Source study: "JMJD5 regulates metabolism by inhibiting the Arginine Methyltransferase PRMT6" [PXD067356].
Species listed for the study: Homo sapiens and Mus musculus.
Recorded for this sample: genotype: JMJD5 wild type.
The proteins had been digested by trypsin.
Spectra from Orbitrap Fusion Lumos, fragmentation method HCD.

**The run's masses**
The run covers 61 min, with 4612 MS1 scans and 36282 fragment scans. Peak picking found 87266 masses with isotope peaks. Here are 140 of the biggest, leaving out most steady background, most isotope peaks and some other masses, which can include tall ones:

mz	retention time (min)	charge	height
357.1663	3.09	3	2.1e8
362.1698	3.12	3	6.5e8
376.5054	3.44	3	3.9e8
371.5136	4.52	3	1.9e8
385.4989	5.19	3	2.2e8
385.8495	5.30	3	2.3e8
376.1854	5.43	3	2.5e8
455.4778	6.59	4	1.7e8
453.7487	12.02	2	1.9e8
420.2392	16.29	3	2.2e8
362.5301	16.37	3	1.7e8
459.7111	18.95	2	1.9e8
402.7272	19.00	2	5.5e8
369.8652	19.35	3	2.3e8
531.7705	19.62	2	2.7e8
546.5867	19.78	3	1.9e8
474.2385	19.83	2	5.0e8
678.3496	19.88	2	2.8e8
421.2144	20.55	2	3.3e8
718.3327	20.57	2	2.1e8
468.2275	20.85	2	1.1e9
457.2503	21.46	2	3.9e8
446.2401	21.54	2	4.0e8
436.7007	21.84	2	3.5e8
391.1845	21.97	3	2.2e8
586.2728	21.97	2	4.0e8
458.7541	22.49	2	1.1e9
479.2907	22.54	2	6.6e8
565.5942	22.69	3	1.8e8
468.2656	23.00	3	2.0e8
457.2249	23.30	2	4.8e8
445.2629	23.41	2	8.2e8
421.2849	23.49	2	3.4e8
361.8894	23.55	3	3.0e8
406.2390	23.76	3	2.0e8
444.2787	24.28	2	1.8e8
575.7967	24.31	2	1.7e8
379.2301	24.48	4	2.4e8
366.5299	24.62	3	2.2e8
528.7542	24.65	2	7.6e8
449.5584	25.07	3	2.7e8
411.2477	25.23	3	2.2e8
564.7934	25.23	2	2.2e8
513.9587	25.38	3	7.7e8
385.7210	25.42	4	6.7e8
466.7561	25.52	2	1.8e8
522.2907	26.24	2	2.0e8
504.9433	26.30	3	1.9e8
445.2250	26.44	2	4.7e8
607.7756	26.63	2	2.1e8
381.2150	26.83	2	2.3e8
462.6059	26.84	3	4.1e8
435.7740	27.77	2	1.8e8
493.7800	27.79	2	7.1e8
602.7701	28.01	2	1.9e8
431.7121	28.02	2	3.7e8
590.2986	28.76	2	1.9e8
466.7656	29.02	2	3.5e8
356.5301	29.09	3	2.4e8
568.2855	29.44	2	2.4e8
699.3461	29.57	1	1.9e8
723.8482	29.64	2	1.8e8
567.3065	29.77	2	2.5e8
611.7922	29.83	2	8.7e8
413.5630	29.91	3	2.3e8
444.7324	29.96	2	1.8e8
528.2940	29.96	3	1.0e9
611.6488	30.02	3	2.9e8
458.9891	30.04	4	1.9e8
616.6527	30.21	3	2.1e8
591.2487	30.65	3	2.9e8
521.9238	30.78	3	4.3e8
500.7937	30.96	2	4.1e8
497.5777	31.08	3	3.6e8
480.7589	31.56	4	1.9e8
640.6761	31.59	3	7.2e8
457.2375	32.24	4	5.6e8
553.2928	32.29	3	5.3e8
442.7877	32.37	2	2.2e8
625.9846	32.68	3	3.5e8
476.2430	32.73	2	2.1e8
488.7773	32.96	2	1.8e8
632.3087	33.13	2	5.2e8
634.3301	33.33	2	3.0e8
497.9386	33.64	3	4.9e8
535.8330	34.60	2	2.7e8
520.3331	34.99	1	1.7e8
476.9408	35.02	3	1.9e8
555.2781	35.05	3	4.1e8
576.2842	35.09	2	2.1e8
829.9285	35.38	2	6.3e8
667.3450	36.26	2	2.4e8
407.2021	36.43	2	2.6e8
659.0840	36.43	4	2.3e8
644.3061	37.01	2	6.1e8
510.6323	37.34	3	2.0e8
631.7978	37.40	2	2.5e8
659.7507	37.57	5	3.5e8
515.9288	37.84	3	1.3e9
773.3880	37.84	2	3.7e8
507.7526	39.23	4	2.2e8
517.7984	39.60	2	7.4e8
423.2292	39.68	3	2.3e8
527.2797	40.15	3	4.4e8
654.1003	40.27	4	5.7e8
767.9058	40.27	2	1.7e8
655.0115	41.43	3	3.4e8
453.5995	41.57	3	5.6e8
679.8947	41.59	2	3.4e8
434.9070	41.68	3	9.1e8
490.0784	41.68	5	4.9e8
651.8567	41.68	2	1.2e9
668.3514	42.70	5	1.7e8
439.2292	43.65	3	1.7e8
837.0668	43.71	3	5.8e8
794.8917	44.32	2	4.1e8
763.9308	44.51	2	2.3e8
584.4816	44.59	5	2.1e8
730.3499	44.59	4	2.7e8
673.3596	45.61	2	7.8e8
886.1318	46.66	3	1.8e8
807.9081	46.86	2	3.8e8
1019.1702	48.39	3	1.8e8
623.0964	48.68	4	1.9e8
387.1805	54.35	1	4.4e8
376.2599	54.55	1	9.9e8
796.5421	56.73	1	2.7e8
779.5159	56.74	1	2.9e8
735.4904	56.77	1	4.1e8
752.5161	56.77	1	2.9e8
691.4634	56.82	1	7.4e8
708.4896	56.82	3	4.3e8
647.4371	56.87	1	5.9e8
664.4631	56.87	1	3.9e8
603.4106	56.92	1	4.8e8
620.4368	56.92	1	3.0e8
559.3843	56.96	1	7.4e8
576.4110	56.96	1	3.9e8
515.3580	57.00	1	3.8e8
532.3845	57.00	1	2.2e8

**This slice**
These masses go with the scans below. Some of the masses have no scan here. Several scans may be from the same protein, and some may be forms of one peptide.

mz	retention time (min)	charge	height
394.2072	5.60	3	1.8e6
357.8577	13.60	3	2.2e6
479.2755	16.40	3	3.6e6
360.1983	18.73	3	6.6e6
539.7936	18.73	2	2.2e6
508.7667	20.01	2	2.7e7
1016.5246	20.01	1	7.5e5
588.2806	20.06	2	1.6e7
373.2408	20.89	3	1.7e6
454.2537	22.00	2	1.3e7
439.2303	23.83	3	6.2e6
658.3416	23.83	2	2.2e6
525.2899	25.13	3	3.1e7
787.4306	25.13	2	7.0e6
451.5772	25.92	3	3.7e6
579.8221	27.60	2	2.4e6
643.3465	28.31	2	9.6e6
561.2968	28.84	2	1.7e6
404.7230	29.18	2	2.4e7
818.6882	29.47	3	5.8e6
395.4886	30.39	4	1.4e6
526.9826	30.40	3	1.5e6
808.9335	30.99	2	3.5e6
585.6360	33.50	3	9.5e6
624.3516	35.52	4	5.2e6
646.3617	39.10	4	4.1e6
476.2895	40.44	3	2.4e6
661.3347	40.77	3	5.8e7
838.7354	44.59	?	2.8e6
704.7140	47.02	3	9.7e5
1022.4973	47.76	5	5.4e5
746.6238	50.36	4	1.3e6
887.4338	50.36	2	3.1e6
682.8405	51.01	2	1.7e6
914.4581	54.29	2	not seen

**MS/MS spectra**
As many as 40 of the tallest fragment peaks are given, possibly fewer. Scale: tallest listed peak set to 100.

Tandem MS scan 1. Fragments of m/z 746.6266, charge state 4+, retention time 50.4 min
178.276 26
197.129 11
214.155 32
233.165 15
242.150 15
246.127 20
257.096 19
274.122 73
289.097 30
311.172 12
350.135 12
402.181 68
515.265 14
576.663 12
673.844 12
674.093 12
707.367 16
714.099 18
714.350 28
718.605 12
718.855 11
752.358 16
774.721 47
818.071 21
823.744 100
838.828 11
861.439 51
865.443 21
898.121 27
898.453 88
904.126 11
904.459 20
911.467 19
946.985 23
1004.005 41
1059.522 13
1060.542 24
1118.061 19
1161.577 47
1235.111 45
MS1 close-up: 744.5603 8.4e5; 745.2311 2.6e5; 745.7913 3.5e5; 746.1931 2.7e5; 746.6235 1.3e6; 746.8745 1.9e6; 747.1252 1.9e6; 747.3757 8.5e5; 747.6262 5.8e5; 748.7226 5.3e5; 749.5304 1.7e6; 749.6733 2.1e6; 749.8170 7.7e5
Annotation: 823.744 = y21+++; 274.122 = b2; 402.181 = b3; 861.439 = y22+++; 774.721 = y20+++; 1161.577 = y20++; 1235.111 = y21++; 1004.005 = y17++; 214.155 = QI-CO internal; 289.097 = C(+57.02)Q internal; 1060.542 = y18++; 946.985 = y16++; 865.443 = y7; 246.127 = a2; 904.459 = y23+++ iso1; 1118.061 = y19++; 911.467 = y15++; 707.367 = y18+++; 752.358 = y6; 242.150 = QI internal; 515.265 = b4; 1059.522 = y9; 350.135 = FSD internal; 904.126 = y23+++
Sequences that fit:
1. LC(+57.02)QIFSDLNATYRTIQGHLQSENFK: 0.99

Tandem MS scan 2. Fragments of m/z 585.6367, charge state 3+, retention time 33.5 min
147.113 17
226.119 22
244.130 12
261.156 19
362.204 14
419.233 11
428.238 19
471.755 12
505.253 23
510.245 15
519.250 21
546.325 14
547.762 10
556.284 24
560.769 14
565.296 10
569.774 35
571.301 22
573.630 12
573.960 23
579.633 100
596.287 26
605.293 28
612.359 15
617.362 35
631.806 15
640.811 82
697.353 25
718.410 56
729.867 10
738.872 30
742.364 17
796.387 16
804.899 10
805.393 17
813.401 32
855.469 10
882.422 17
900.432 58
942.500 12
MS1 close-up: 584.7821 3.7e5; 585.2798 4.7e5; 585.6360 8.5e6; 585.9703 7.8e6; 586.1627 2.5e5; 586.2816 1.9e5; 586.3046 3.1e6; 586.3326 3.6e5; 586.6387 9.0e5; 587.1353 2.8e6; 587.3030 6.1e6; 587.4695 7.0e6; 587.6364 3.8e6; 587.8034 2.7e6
Annotation: 579.633 = p-H2O+++; 640.811 = b11++; 900.432 = b7; 718.410 = y7; 569.774 = b9++; 617.362 = y6; 813.401 = b6; 738.872 = b13-H2O++; 605.293 = b10++; 596.287 = b10-H2O++; 697.353 = b12++; 556.284 = b4; 519.250 = b8++; 428.238 = y8++; 261.156 = y2; 882.422 = b7-H2O; 147.113 = y1; 742.364 = b5; 510.245 = b8-H2O++; 631.806 = b11-H2O++; 362.204 = y3; 560.769 = b9-H2O++; 546.325 = y5; 942.500 = y9; 244.130 = y2-NH3; 471.755 = y9++; 419.233 = y8-H2O++; 855.469 = y8; 804.899 = b14++
Sequences that fit:
1. (+43.01)-LRNEWASHTAALTNK: 0.75

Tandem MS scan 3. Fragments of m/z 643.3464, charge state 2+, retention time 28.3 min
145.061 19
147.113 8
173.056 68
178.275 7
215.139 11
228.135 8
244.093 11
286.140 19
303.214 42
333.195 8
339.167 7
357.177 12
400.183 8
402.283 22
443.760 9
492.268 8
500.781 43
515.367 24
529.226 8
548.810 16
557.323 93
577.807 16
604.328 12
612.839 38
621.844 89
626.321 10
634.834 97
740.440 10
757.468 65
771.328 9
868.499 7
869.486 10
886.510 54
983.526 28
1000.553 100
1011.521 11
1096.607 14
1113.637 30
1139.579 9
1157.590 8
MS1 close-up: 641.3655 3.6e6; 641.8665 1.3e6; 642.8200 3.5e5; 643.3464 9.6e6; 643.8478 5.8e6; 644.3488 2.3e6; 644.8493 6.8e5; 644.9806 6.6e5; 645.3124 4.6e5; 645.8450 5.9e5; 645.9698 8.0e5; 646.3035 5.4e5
Annotation: 1000.553 = y8; 634.834 = p-NH3++; 557.323 = y9++; 173.056 = b1; 757.468 = y6; 886.510 = y7; 500.781 = y8++; 303.214 = y2; 1113.637 = y9; 983.526 = y8-NH3; 515.367 = y4; 402.283 = y3; 145.061 = a1; 286.140 = b2; 548.810 = y9-NH3++; 1096.607 = y9-NH3; 357.177 = LNE internal; 244.093 = NE internal; 740.440 = y6-NH3; 869.486 = y7-NH3; 443.760 = y7++; 1139.579 = b9; 771.328 = b6; 529.226 = b4; 228.135 = LN internal; 400.183 = b3; 147.113 = y1; 492.268 = y8-NH3++; 339.167 = LNE-H2O internal; 868.499 = y7-H2O
Sequences that fit:
1. (+43.01)-ELNENQLVRK: 0.90

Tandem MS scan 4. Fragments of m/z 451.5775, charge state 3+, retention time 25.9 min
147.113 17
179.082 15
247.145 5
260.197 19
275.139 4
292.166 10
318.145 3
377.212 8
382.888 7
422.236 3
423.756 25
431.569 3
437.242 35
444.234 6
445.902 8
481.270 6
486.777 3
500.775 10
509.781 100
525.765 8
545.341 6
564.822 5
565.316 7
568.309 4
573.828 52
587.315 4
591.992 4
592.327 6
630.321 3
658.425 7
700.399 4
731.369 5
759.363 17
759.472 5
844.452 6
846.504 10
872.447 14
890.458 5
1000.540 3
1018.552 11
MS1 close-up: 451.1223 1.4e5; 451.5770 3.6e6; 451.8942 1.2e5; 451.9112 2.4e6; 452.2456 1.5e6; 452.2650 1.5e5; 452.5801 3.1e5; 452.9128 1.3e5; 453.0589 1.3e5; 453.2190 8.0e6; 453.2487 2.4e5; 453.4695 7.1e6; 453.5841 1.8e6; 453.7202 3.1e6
Annotation: 509.781 = y9++; 573.828 = y10++; 423.756 = y7++; 260.197 = y2; 147.113 = y1; 179.082 = a1; 1018.552 = y9; 500.775 = y9-H2O++; 846.504 = y7; 445.902 = p-NH3+++; 565.316 = y10-NH3++; 658.425 = y5; 382.888 = y10+++; 545.341 = y4; 481.270 = y8++; 759.472 = y6; 564.822 = y10-H2O++; 1000.540 = y9-H2O; 318.145 = b2-NH3
Sequences that fit:
1. (+43.01)-YKGDSTIRELK: 0.85

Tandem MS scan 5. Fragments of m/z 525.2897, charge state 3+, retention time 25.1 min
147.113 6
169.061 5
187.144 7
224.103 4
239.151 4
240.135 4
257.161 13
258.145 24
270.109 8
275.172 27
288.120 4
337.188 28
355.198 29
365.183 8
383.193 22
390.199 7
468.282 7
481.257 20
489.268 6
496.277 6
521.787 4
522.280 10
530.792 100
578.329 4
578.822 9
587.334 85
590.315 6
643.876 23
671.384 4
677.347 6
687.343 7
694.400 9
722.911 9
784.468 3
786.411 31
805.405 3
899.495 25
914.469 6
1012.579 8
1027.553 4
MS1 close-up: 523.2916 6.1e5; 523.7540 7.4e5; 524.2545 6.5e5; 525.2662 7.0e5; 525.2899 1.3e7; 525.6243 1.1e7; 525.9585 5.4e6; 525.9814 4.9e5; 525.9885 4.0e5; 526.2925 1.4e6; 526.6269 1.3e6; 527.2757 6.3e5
Annotation: 530.792 = y9++; 587.334 = y10++; 275.172 = y2; 258.145 = y2-NH3; 643.876 = y11++; 383.193 = b4-H2O; 481.257 = y8++; 257.161 = y2-H2O; 522.280 = y9-NH3++; 578.822 = y10-NH3++; 722.911 = y13++; 694.400 = y12++; 270.109 = b3-H2O; 390.199 = y3; 677.347 = y6; 590.315 = y5; 496.277 = b5-H2O; 147.113 = y1; 489.268 = y4; 169.061 = b2-H2O; 521.787 = y9-H2O++; 288.120 = b3; 578.329 = y10-H2O++; 805.405 = y7
Sequences that fit:
1. EGTLIVRQSTVDQK: 0.99

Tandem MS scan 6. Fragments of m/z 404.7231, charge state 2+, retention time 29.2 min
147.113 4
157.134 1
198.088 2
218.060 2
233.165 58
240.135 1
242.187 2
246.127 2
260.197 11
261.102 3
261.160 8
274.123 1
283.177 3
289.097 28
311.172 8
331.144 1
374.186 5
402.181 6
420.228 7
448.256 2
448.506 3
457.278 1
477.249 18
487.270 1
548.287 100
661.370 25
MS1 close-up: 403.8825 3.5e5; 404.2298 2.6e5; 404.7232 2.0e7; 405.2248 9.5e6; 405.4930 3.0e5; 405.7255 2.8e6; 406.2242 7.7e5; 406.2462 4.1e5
Annotation: 548.287 = y5; 233.165 = a2; 289.097 = AGC(+57.02) internal; 661.370 = y6; 477.249 = y4; 260.197 = y2; 261.160 = b2; 420.228 = y3; 402.181 = LAGC(+57.02) internal; 147.113 = y1; 218.060 = GC(+57.02) internal; 246.127 = C(+57.02)L-CO internal; 242.187 = y2-H2O; 331.144 = GC(+57.02)L internal; 274.123 = C(+57.02)L internal
Sequences that fit:
1. FLAGC(+57.02)LK: 0.99

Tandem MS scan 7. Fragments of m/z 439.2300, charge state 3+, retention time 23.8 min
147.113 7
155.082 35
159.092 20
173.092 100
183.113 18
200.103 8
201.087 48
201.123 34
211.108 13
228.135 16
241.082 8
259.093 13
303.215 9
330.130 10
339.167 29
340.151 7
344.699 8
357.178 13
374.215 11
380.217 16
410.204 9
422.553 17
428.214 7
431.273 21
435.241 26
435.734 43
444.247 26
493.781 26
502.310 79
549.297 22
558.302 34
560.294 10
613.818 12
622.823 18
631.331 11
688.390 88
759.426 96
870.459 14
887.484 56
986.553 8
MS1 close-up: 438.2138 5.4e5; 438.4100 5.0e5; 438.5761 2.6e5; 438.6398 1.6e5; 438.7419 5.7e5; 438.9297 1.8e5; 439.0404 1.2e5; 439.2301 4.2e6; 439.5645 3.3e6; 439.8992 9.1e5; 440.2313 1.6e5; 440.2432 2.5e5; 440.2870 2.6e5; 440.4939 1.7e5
Annotation: 173.092 = a2; 759.426 = y6; 688.390 = y5; 502.310 = y4; 887.484 = y7; 201.087 = b2; 435.734 = y7-NH3++; 558.302 = y9++; 339.167 = EVQ-H2O internal; 444.247 = y7++; 493.781 = y8++; 549.297 = y9-H2O++; 431.273 = y3; 159.092 = Imm-W; 622.823 = y10++; 228.135 = VQ internal; 380.217 = y6++; 870.459 = y7-NH3; 357.178 = EVQ internal; 259.093 = EE internal; 613.818 = y10-H2O++; 330.130 = b3; 303.215 = y2; 344.699 = y5++; 241.082 = EE-H2O internal; 200.103 = QA internal; 986.553 = y8; 147.113 = y1; 428.214 = EVQA internal
Sequences that fit:
1. AEEVQAWAQRK: 0.99

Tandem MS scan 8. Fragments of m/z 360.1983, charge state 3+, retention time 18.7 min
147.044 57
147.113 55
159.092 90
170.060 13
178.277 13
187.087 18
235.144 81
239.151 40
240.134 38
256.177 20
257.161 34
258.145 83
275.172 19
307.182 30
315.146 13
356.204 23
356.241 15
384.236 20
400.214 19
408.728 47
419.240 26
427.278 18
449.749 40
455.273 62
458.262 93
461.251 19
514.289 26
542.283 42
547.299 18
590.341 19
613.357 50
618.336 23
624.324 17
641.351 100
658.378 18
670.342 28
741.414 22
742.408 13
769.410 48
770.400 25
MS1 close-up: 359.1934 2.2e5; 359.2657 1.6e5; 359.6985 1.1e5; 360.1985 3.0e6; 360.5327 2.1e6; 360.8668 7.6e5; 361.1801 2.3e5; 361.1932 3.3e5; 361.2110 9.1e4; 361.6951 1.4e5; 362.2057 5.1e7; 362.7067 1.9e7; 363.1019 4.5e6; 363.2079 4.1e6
Annotation: 458.262 = y7++; 159.092 = Imm-W; 258.145 = y2-NH3; 235.144 = a2; 455.273 = VRQA internal; 147.113 = y1; 408.728 = y6++; 542.283 = RQAW internal; 449.749 = y7-NH3++; 257.161 = y2-H2O; 419.240 = b3; 356.204 = RQA internal; 618.336 = b5; 384.236 = VRQ internal; 256.177 = VR internal; 400.214 = y6-NH3++; 590.341 = a5; 275.172 = y2; 461.251 = y3; 547.299 = b4; 315.146 = WQ internal
Sequences that fit:
1. YVRQAWQK: 0.99

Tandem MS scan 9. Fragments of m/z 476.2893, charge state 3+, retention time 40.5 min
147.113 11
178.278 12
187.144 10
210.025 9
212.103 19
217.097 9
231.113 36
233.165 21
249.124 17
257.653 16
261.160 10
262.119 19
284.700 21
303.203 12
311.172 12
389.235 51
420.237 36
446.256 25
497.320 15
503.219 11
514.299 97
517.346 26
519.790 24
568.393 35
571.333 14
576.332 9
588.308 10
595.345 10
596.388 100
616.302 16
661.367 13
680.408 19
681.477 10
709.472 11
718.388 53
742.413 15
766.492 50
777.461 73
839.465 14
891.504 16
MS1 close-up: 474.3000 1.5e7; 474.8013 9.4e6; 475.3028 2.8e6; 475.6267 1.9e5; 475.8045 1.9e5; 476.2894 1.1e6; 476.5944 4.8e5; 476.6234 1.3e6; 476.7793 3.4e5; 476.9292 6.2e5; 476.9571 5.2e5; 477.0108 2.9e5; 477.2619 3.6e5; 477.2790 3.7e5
Annotation: 596.388 = b6; 514.299 = y5; 718.388 = y7; 766.492 = b8; 568.393 = a6; 257.653 = y5++; 497.320 = b5; 661.367 = y6; 311.172 = PNV internal; 303.203 = y3; 147.113 = y1; 709.472 = b7; 681.477 = a7
Sequences that fit:
1. AIRVGVIGFPNVGK: 0.99

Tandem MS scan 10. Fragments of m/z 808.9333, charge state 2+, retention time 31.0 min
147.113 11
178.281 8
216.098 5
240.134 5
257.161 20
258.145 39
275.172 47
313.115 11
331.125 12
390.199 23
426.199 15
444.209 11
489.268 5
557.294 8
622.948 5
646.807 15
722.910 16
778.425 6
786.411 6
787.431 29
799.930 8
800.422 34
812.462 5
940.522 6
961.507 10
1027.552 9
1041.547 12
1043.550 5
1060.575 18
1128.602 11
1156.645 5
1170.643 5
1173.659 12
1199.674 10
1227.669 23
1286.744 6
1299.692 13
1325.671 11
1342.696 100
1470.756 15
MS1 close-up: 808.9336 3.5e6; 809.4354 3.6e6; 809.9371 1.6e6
Relative to scan 5, the neutral mass is about 43.00 Da heavier. Shared peaks include scan 5's y1, y2, y3, y4 and y13++. Moved by the same mass: that scan's b3 to 331.125.
Annotation: 1342.696 = b12; 275.172 = y2; 258.145 = y2-NH3; 800.422 = p-NH3++; 390.199 = y3; 1227.669 = b11; 257.161 = y2-H2O; 1060.575 = y9; 722.910 = y13++; 1470.756 = b13; 426.199 = b4-H2O; 1173.659 = y10; 331.125 = b3; 147.113 = y1; 444.209 = b4; 1128.602 = b10; 1325.671 = b12-NH3; 313.115 = b3-H2O; 961.507 = y8; 1199.674 = a11; 1027.552 = b9; 799.930 = p-H2O++; 557.294 = b5; 1286.744 = y11; 940.522 = b8; 216.098 = QS internal; 812.462 = b7; 1043.550 = y9-NH3; 489.268 = y4
Sequences that fit:
1. (+43.01)-EGTLIVRQSTVDQK: 0.90

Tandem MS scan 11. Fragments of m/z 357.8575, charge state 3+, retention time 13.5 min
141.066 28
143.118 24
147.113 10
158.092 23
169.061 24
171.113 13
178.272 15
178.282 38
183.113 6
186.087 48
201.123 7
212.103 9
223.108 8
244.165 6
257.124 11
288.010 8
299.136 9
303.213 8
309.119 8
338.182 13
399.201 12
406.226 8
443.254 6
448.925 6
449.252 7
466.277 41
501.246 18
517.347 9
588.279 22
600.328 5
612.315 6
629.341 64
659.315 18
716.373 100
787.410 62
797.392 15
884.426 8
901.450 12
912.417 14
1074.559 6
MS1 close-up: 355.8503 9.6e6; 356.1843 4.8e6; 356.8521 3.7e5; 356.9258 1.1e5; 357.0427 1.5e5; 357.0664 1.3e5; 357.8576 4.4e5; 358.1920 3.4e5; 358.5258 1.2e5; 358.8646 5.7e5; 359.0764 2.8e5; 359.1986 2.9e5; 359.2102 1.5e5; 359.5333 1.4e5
Annotation: 716.373 = y5; 629.341 = y4; 787.410 = y6; 186.087 = AN internal; 466.277 = y3; 143.118 = a2; 158.092 = AN-CO internal; 588.279 = b6-H2O; 338.182 = b4-H2O; 171.113 = b2; 901.450 = y7; 257.124 = ANA internal; 147.113 = y1; 884.426 = y7-NH3; 303.213 = y2; 449.252 = y3-NH3; 612.315 = y4-NH3
Sequences that fit:
1. VANASYYRK: 0.99

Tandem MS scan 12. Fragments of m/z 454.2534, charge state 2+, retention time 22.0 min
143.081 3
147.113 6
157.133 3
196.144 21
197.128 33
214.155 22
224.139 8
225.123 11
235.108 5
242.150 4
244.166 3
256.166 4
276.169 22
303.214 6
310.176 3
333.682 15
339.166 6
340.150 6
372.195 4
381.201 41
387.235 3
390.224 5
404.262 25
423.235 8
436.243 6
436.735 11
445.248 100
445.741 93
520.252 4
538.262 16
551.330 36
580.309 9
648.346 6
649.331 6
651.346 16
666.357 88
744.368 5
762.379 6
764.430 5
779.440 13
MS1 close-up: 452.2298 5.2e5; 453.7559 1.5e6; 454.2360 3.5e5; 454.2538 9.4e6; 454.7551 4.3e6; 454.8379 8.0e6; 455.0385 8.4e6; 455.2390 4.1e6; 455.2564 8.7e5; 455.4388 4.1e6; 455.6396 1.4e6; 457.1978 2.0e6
Annotation: 445.248 = p-H2O++; 445.741 = p-NH3++; 666.357 = y5; 381.201 = b6++; 551.330 = y4; 404.262 = y3; 214.155 = a2; 276.169 = y4++; 333.682 = y5++; 779.440 = y6; 225.123 = b2-NH3; 224.139 = b2-H2O; 340.150 = b3-NH3; 649.331 = y5-NH3; 339.166 = b3-H2O; 147.113 = y1; 303.214 = y2; 648.346 = y5-H2O; 390.224 = y6++; 744.368 = b6-NH3; 372.195 = b6-H2O++; 242.150 = b2; 520.252 = DFTR internal; 387.235 = y3-NH3
Sequences that fit:
1. QLDFTRK: 0.99

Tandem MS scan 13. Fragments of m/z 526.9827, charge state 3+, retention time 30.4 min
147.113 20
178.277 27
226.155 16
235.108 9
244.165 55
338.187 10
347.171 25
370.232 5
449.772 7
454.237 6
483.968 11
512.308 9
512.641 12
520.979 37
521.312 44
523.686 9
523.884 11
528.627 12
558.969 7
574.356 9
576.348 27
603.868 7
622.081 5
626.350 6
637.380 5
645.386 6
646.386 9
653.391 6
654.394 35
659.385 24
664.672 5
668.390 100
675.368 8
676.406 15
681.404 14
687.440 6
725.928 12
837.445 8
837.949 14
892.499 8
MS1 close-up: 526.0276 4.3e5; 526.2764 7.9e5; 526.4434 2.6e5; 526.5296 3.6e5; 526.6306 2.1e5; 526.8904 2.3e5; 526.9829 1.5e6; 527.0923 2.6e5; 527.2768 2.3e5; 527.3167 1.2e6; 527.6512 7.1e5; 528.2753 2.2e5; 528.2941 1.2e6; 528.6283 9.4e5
Annotation: 521.312 = p-NH3+++; 520.979 = p-H2O+++; 147.113 = y1; 676.406 = y12++; 681.404 = b7; 574.356 = y5; 892.499 = b9; 449.772 = y8++; 687.440 = y6
Sequences that fit:
1. GAVPRSIPNLAEVKK: 0.90

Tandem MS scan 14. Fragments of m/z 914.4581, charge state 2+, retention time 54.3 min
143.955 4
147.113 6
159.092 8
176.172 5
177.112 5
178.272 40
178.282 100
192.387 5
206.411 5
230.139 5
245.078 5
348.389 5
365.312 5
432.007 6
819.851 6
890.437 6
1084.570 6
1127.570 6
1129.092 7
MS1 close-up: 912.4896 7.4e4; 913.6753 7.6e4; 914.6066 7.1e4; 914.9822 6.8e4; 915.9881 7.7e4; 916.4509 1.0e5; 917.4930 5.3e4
Annotation: none made
Sequences that fit: no confident match

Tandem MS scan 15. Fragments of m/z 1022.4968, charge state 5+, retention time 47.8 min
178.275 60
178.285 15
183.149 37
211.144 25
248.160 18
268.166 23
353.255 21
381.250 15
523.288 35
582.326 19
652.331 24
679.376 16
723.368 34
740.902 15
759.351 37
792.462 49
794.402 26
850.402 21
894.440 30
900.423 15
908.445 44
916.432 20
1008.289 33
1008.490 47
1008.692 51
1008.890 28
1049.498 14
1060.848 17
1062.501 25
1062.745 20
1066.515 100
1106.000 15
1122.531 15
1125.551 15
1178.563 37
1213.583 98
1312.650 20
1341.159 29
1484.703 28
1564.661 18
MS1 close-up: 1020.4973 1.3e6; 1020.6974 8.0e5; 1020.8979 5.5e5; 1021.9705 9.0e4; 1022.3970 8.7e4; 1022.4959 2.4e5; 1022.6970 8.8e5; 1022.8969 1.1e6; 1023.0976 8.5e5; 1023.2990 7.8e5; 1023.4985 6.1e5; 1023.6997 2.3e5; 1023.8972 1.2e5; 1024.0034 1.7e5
Annotation: none made
Sequences that fit: unknown

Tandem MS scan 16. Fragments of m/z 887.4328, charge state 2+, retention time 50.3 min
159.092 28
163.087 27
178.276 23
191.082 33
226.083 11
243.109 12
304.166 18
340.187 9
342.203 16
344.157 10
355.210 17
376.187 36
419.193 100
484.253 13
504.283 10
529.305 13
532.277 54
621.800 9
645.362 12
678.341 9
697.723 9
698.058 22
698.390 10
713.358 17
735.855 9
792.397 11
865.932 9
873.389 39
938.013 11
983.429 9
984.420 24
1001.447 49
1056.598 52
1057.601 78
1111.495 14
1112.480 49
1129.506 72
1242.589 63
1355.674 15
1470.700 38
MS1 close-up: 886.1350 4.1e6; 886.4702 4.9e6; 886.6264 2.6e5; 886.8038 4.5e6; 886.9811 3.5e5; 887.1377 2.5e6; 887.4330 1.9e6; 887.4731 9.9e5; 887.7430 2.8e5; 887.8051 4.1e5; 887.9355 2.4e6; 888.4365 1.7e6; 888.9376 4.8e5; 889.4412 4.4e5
Annotation: 419.193 = b3; 1129.506 = y9; 1242.589 = y10; 532.277 = b4; 1001.447 = y8; 1112.480 = y9-NH3; 873.389 = y7; 1470.700 = y12; 191.082 = b1; 163.087 = a1; 984.420 = y8-NH3; 304.166 = b2; 355.210 = y3; 713.358 = y6; 342.203 = IDL internal; 1355.674 = y11; 1111.495 = y9-H2O; 484.253 = y4; 645.362 = b5; 792.397 = y13++; 504.283 = a4; 983.429 = y8-H2O; 735.855 = y12++; 678.341 = y11++; 621.800 = y10++
Sequences that fit:
1. (+43.01)-FIDLLQQC(+57.02)TQEHAK: 0.85

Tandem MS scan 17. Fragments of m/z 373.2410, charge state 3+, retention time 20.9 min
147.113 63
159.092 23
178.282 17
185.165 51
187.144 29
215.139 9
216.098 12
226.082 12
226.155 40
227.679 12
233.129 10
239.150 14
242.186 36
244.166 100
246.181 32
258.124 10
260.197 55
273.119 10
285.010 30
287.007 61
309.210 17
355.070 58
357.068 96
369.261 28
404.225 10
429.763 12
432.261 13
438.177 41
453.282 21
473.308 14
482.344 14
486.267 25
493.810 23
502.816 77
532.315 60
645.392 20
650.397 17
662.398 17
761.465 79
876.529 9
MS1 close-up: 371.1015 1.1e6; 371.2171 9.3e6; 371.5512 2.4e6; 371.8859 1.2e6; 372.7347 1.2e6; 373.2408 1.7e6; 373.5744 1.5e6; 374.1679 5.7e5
Annotation: 244.166 = y2; 502.816 = y8++; 147.113 = y1; 185.165 = a2; 226.155 = y2-H2O; 369.261 = b3; 493.810 = y8-H2O++; 453.282 = y7++; 473.308 = y4; 482.344 = b4
Sequences that fit:
1. LVRIYTKPK: 0.99

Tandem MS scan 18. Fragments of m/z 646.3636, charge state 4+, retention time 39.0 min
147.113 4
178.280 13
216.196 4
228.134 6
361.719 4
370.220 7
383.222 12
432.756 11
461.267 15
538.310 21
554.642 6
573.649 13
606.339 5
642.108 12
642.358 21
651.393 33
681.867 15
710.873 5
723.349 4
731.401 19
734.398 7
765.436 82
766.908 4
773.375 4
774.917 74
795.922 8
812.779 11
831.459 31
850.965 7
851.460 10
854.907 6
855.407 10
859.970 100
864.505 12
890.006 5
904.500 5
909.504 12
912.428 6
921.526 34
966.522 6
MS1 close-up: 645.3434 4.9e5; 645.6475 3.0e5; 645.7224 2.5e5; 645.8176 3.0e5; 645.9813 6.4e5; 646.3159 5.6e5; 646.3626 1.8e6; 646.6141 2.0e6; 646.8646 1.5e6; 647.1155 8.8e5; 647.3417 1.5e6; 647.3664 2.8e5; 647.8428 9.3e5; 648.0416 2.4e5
Annotation: none made
Sequences that fit: not identified

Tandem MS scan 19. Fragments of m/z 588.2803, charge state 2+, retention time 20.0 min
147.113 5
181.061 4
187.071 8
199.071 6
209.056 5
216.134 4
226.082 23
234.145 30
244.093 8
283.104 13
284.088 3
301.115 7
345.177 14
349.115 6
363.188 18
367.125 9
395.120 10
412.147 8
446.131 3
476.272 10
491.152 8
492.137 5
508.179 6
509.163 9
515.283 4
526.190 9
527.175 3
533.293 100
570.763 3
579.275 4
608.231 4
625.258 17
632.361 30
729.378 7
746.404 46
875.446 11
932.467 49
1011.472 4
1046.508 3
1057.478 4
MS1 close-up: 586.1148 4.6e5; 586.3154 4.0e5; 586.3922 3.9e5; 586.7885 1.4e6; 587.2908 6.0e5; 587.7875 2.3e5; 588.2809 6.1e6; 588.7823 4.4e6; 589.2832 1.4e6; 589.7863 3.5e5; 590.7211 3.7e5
Annotation: 533.293 = y5; 932.467 = y9; 746.404 = y7; 632.361 = y6; 234.145 = y2; 226.082 = b2-H2O; 363.188 = y3; 625.258 = b6-H2O; 345.177 = y3-H2O; 283.104 = b3-H2O; 875.446 = y8; 476.272 = y4; 526.190 = b5-H2O; 244.093 = b2; 187.071 = GE internal; 412.147 = b4-H2O; 301.115 = b3; 729.378 = y7-NH3; 147.113 = y1; 579.275 = p-H2O++; 515.283 = y5-H2O; 216.134 = y2-H2O; 527.175 = b5-NH3; 1046.508 = y10; 284.088 = b3-NH3
Sequences that fit:
1. ENGENVGLESK: 0.99

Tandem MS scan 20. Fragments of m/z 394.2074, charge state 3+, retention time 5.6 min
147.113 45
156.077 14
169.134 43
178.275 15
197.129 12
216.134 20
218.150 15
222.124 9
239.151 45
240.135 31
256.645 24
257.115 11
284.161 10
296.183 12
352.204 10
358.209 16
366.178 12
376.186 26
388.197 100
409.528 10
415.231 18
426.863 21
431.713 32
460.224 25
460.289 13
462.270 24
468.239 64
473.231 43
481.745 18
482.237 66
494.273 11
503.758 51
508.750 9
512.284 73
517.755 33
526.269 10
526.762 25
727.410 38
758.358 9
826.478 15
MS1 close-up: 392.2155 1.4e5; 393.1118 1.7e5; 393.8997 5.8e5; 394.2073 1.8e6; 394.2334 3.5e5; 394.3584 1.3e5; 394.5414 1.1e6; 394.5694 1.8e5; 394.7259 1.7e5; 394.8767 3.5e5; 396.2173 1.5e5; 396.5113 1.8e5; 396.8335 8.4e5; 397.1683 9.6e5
Annotation: 388.197 = b6++; 482.237 = b8++; 147.113 = y1; 473.231 = b8-H2O++; 517.755 = b9++; 431.713 = b7++; 218.150 = y2; 296.183 = b2-NH3; 508.750 = b9-H2O++; 758.358 = b6-NH3
Sequences that fit:
1. RRPYSDSTAK: 0.90
Probably mixed in: QKPVSKPGPNK (3+), giving 358.209 = y3; 415.231 = y4; 512.284 = y5; 727.410 = y7; 826.478 = y8

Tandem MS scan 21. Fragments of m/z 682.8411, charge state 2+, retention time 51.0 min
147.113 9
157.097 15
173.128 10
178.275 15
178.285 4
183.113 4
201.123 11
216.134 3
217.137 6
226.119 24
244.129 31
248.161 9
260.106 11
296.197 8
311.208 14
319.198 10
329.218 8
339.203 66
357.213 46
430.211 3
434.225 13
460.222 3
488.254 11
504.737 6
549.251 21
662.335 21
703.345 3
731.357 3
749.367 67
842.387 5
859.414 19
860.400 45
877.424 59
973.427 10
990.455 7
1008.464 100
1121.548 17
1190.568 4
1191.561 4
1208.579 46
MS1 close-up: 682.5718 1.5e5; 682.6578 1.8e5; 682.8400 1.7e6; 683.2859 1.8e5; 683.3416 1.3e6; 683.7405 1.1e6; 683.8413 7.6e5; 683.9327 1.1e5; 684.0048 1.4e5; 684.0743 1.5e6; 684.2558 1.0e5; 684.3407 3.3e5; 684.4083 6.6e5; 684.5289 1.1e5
Annotation: 1008.464 = y9; 749.367 = y7; 339.203 = b3-H2O; 877.424 = y8; 357.213 = b3; 1208.579 = y11; 860.400 = y8-NH3; 244.129 = b2; 226.119 = b2-H2O; 662.335 = y6; 549.251 = y5; 859.414 = y8-H2O; 1121.548 = y10; 157.097 = b1; 434.225 = y4; 488.254 = b4; 201.123 = SL internal; 260.106 = MQ internal; 319.198 = y3; 173.128 = SL-CO internal; 147.113 = y1; 248.161 = y2; 329.218 = a3; 990.455 = y9-H2O; 504.737 = y9++; 1191.561 = y11-NH3; 183.113 = SL-H2O internal; 1190.568 = y11-H2O; 731.357 = y7-H2O; 703.345 = b6; 430.211 = y8-H2O++; 460.222 = SLMQ internal; 216.134 = a2
Sequences that fit:
1. (+43.01)-LSLMQSLDDATK: 0.85

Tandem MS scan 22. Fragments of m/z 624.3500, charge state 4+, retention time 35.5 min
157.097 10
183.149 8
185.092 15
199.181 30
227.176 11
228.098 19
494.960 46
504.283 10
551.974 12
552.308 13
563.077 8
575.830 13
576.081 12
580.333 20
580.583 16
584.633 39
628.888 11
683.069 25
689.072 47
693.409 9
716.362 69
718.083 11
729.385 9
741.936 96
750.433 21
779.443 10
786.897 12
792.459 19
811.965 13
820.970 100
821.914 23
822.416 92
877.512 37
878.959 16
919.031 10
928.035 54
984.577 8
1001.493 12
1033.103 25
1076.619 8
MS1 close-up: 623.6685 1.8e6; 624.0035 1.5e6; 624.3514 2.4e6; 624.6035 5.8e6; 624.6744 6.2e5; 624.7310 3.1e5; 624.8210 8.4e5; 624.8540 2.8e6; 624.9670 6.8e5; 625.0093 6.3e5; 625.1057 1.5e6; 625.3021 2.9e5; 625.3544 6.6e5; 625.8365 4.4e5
Annotation: 820.970 = y15++; 741.936 = y13++; 928.035 = y17++; 689.072 = y19+++; 494.960 = y13+++; 877.512 = y16++; 199.181 = II-CO internal; 1033.103 = y19++; 750.433 = y21+++; 228.098 = b3-H2O; 792.459 = y14++; 185.092 = SP internal; 811.965 = y15-H2O++; 718.083 = y20+++; 227.176 = II internal; 628.888 = y11++; 157.097 = SP-CO internal; 779.443 = y22+++; 919.031 = y17-H2O++; 693.409 = y12++; 1076.619 = y20++; 984.577 = y18++; 563.077 = y21++++
Sequences that fit:
1. ASSPSPLTIGTPESQRKPSIILSK: 0.99

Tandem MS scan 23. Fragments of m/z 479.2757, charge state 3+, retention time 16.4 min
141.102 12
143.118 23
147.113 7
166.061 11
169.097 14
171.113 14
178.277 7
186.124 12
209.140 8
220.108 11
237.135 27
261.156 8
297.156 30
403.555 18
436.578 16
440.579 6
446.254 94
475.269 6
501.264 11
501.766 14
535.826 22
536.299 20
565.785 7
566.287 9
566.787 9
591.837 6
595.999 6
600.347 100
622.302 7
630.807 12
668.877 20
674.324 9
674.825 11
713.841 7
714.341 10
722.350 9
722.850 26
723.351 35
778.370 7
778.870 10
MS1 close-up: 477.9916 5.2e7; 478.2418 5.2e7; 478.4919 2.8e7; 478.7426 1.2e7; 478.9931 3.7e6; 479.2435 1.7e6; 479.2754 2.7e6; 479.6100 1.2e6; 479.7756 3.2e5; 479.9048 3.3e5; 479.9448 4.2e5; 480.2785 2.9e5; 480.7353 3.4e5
Annotation: 600.347 = y11++; 446.254 = y12+++; 237.135 = b2; 535.826 = y10++; 668.877 = y12++; 209.140 = a2; 147.113 = y1; 591.837 = y11-NH3++
Sequences that fit:
1. VHEARAGVLAERK: 0.90

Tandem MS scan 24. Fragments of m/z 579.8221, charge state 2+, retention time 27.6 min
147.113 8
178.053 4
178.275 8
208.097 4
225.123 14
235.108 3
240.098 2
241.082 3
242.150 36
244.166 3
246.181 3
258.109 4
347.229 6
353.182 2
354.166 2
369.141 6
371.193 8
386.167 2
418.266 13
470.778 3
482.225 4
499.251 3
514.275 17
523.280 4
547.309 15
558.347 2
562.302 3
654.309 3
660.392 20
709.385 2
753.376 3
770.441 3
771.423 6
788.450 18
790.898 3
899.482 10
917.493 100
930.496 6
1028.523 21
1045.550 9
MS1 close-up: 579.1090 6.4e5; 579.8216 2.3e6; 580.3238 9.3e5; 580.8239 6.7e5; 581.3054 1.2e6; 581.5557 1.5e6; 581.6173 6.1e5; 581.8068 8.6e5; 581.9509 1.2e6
Annotation: 917.493 = y8; 242.150 = b2; 1028.523 = y9-NH3; 660.392 = y6; 788.450 = y7; 514.275 = y9-H2O++; 547.309 = y5; 225.123 = b2-NH3; 418.266 = y4; 899.482 = y8-H2O; 1045.550 = y9; 371.193 = b3; 147.113 = y1; 347.229 = y3; 771.423 = y7-NH3; 258.109 = QE internal; 482.225 = b4-NH3; 523.280 = y9++; 246.181 = y2; 770.441 = y7-H2O; 499.251 = b4; 354.166 = b3-NH3; 240.098 = QE-H2O internal; 386.167 = QEQ internal; 353.182 = b3-H2O
Sequences that fit:
1. LQEQLEATVK: 0.99

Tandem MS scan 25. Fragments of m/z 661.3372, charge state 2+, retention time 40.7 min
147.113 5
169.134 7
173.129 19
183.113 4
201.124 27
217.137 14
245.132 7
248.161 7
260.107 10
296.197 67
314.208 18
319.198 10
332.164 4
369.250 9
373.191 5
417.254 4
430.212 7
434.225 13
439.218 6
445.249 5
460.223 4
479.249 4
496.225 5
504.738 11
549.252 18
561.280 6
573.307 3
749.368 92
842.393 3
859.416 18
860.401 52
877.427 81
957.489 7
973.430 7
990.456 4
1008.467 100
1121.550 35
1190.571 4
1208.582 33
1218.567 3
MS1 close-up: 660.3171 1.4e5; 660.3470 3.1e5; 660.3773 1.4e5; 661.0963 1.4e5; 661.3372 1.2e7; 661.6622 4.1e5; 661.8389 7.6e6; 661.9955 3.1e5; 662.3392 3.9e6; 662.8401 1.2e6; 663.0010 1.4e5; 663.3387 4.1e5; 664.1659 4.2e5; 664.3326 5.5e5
Relative to scan 21, this peptide measures about 43.01 Da lighter. The peaks in common include that scan's y4, y5, y7, y8, y9, y9++, y10 and y11. Shifted by that mass: that scan's b2 to 201.124, b3 to 314.208, b4 to 445.249.
Annotation: 1008.467 = y9; 749.368 = y7; 877.427 = y8; 296.197 = b3-H2O; 860.401 = y8-NH3; 1121.550 = y10; 1208.582 = y11; 201.124 = b2; 173.129 = a2; 549.252 = y5; 859.416 = y8-H2O; 314.208 = b3; 217.137 = LM-CO internal; 434.225 = y4; 504.738 = y9++; 260.107 = MQ internal; 319.198 = y3; 248.161 = y2; 245.132 = LM internal; 430.212 = y8-H2O++; 561.280 = y10++; 439.218 = y8++; 373.191 = LMQ internal; 445.249 = b4; 496.225 = y9-NH3++; 147.113 = y1; 460.223 = SLMQ internal; 990.456 = y9-H2O; 332.164 = SLM internal; 417.254 = a4; 1190.571 = y11-H2O; 183.113 = b2-H2O; 573.307 = b5
Sequences that fit:
1. LSLMQSLDDATK: 0.99

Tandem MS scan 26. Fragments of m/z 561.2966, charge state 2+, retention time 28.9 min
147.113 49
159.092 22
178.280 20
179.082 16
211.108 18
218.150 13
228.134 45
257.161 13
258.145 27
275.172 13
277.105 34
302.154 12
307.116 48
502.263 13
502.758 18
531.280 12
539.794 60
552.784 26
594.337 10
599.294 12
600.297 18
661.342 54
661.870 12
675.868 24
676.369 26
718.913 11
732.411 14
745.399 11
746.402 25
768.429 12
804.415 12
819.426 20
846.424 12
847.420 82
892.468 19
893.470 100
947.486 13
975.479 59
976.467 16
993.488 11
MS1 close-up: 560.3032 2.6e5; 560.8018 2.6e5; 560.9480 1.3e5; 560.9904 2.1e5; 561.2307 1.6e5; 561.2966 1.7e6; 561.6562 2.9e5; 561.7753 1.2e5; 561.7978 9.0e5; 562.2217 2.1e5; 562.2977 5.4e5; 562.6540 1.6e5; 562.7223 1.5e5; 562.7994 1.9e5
Annotation: 847.420 = b6; 975.479 = b7; 661.342 = b5; 147.113 = y1; 258.145 = y2-NH3; 552.784 = p-NH3++; 159.092 = Imm-W; 819.426 = a6; 179.082 = a1; 257.161 = y2-H2O; 275.172 = y2; 947.486 = a7
Sequences that fit:
1. (+43.01)-YVRQAWQK: 0.30

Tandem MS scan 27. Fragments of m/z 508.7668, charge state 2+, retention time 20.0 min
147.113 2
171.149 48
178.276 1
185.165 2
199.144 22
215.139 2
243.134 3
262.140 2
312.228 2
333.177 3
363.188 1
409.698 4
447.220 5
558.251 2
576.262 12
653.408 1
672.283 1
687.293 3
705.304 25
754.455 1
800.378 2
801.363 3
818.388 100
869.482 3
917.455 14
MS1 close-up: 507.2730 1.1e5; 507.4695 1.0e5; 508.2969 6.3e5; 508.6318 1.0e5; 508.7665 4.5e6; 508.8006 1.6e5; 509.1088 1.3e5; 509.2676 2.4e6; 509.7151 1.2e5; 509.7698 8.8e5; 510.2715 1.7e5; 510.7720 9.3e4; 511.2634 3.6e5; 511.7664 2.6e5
Annotation: 818.388 = y7; 171.149 = a2; 705.304 = y6; 199.144 = b2; 917.455 = y8; 576.262 = y5; 447.220 = y4; 409.698 = y7++; 687.293 = y6-H2O; 801.363 = y7-NH3; 333.177 = y3; 243.134 = LE internal; 800.378 = y7-H2O; 147.113 = y1; 215.139 = LE-CO internal; 558.251 = y5-H2O; 312.228 = b3
Sequences that fit:
1. VVLEENGEK: 0.99
Probably mixed in: AALRQITDK (2+), giving 262.140 = y2; 363.188 = y3; 653.408 = b6; 754.455 = b7; 869.482 = b8

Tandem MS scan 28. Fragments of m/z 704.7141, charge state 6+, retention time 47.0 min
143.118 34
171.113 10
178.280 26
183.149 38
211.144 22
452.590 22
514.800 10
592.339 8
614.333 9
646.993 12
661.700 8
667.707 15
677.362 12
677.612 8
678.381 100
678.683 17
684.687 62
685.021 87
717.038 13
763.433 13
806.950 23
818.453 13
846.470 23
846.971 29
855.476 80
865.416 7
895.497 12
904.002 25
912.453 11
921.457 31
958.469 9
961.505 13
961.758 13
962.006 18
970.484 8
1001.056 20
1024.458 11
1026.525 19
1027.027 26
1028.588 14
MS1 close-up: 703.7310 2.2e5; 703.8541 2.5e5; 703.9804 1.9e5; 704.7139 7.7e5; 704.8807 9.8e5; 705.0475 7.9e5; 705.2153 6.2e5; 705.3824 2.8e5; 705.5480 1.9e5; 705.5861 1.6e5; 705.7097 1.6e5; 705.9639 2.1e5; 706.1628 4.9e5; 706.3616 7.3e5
Annotation: 678.381 = y11++; 855.476 = y15++; 183.149 = PI-CO internal; 143.118 = a2; 846.971 = y15-NH3++; 904.002 = y16++; 846.470 = y15-H2O++; 806.950 = y14++; 452.590 = y11+++; 211.144 = PI internal; 1001.056 = y18++; 667.707 = y18+++; 763.433 = y13++; 895.497 = y16-NH3++; 171.113 = b2
Sequences that fit:
1. AVPIPPHPIYIPPSMMEHTLPPPPSGLPFNAQPRERLK via the M+1 peak: 0.60

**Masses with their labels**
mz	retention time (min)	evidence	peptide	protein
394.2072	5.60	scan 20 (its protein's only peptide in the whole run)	RRPYSDSTAK	PTOV1 (rests on one peptide)
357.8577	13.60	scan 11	VANASYYRK	U2SURP
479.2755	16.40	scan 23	VHEARAGVLAERK	MRPS26
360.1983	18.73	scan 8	YVRQAWQK	RPL14
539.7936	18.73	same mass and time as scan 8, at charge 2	YVRQAWQK	RPL14
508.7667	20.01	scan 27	VVLEENGEK	SASS6
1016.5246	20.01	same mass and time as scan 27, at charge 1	VVLEENGEK	SASS6
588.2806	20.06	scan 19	ENGENVGLESK	SASS6
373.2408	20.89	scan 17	LVRIYTKPK	DRG1
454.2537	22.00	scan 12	QLDFTRK	SASS6
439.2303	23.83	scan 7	AEEVQAWAQRK	MRPS26
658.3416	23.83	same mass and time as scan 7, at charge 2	AEEVQAWAQRK	MRPS26
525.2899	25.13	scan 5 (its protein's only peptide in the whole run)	EGTLIVRQSTVDQK	MAP4K4 (or a close relative) (rests on one peptide)
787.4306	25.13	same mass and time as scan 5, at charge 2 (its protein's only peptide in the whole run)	EGTLIVRQSTVDQK	MAP4K4 (or a close relative) (rests on one peptide)
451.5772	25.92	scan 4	(+43.01)-YKGDSTIRELK	SASS6
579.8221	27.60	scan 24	LQEQLEATVK	SASS6
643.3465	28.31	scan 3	(+43.01)-ELNENQLVRK	SASS6
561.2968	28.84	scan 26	(+43.01)-YVRQAWQK (only a guess)	RPL14, if the peptide is right
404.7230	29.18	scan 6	FLAGC(+57.02)LK	SASS6
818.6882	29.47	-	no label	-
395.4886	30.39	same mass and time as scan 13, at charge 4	GAVPRSIPNLAEVKK	HDAC6
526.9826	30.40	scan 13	GAVPRSIPNLAEVKK	HDAC6
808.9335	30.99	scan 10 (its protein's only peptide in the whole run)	(+43.01)-EGTLIVRQSTVDQK	MAP4K4 (or a close relative) (rests on one peptide)
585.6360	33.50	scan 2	(+43.01)-LRNEWASHTAALTNK (uncertain)	SASS6, if the peptide is right
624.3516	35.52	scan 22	ASSPSPLTIGTPESQRKPSIILSK	DCP1A
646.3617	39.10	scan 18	no label	-
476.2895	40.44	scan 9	AIRVGVIGFPNVGK	GNL3
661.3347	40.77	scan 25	LSLMQSLDDATK	SASS6
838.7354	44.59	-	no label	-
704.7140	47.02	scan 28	AVPIPPHPIYIPPSMMEHTLPPPPSGLPFNAQPRERLK via the M+1 peak (uncertain)	U2SURP, if the peptide is right
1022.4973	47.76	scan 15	no label	-
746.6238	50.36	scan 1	LC(+57.02)QIFSDLNATYRTIQGHLQSENFK	U2SURP
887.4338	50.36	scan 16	(+43.01)-FIDLLQQC(+57.02)TQEHAK	SASS6
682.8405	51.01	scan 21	(+43.01)-LSLMQSLDDATK	SASS6
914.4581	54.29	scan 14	no label	-

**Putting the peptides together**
- Scans 1 and 11: 2 peptides of U2 snRNP-associated SURP motif-containing protein (U2SURP, O15042). These scans cover residues 609-617 and 623-647 of its 1029 residues. Scan 28 may belong here too.
- Scans 3, 4, 6, 12, 16, 19, 21, 24, 25 and 27: 9 peptides of Spindle assembly abnormal protein 6 homolog (SASS6, Q6UVJ0). These scans cover residues 87-100, 152-158, 165-183, 269-279, 353-361, 446-455, 477-486 and 590-600 of its 657 residues. Scan 2 may belong here too.
- Scans 7 and 23: 2 peptides of Small ribosomal subunit protein mS26 (MRPS26, Q9BYN8). These scans cover residues 82-94 and 143-153 of its 205 residues.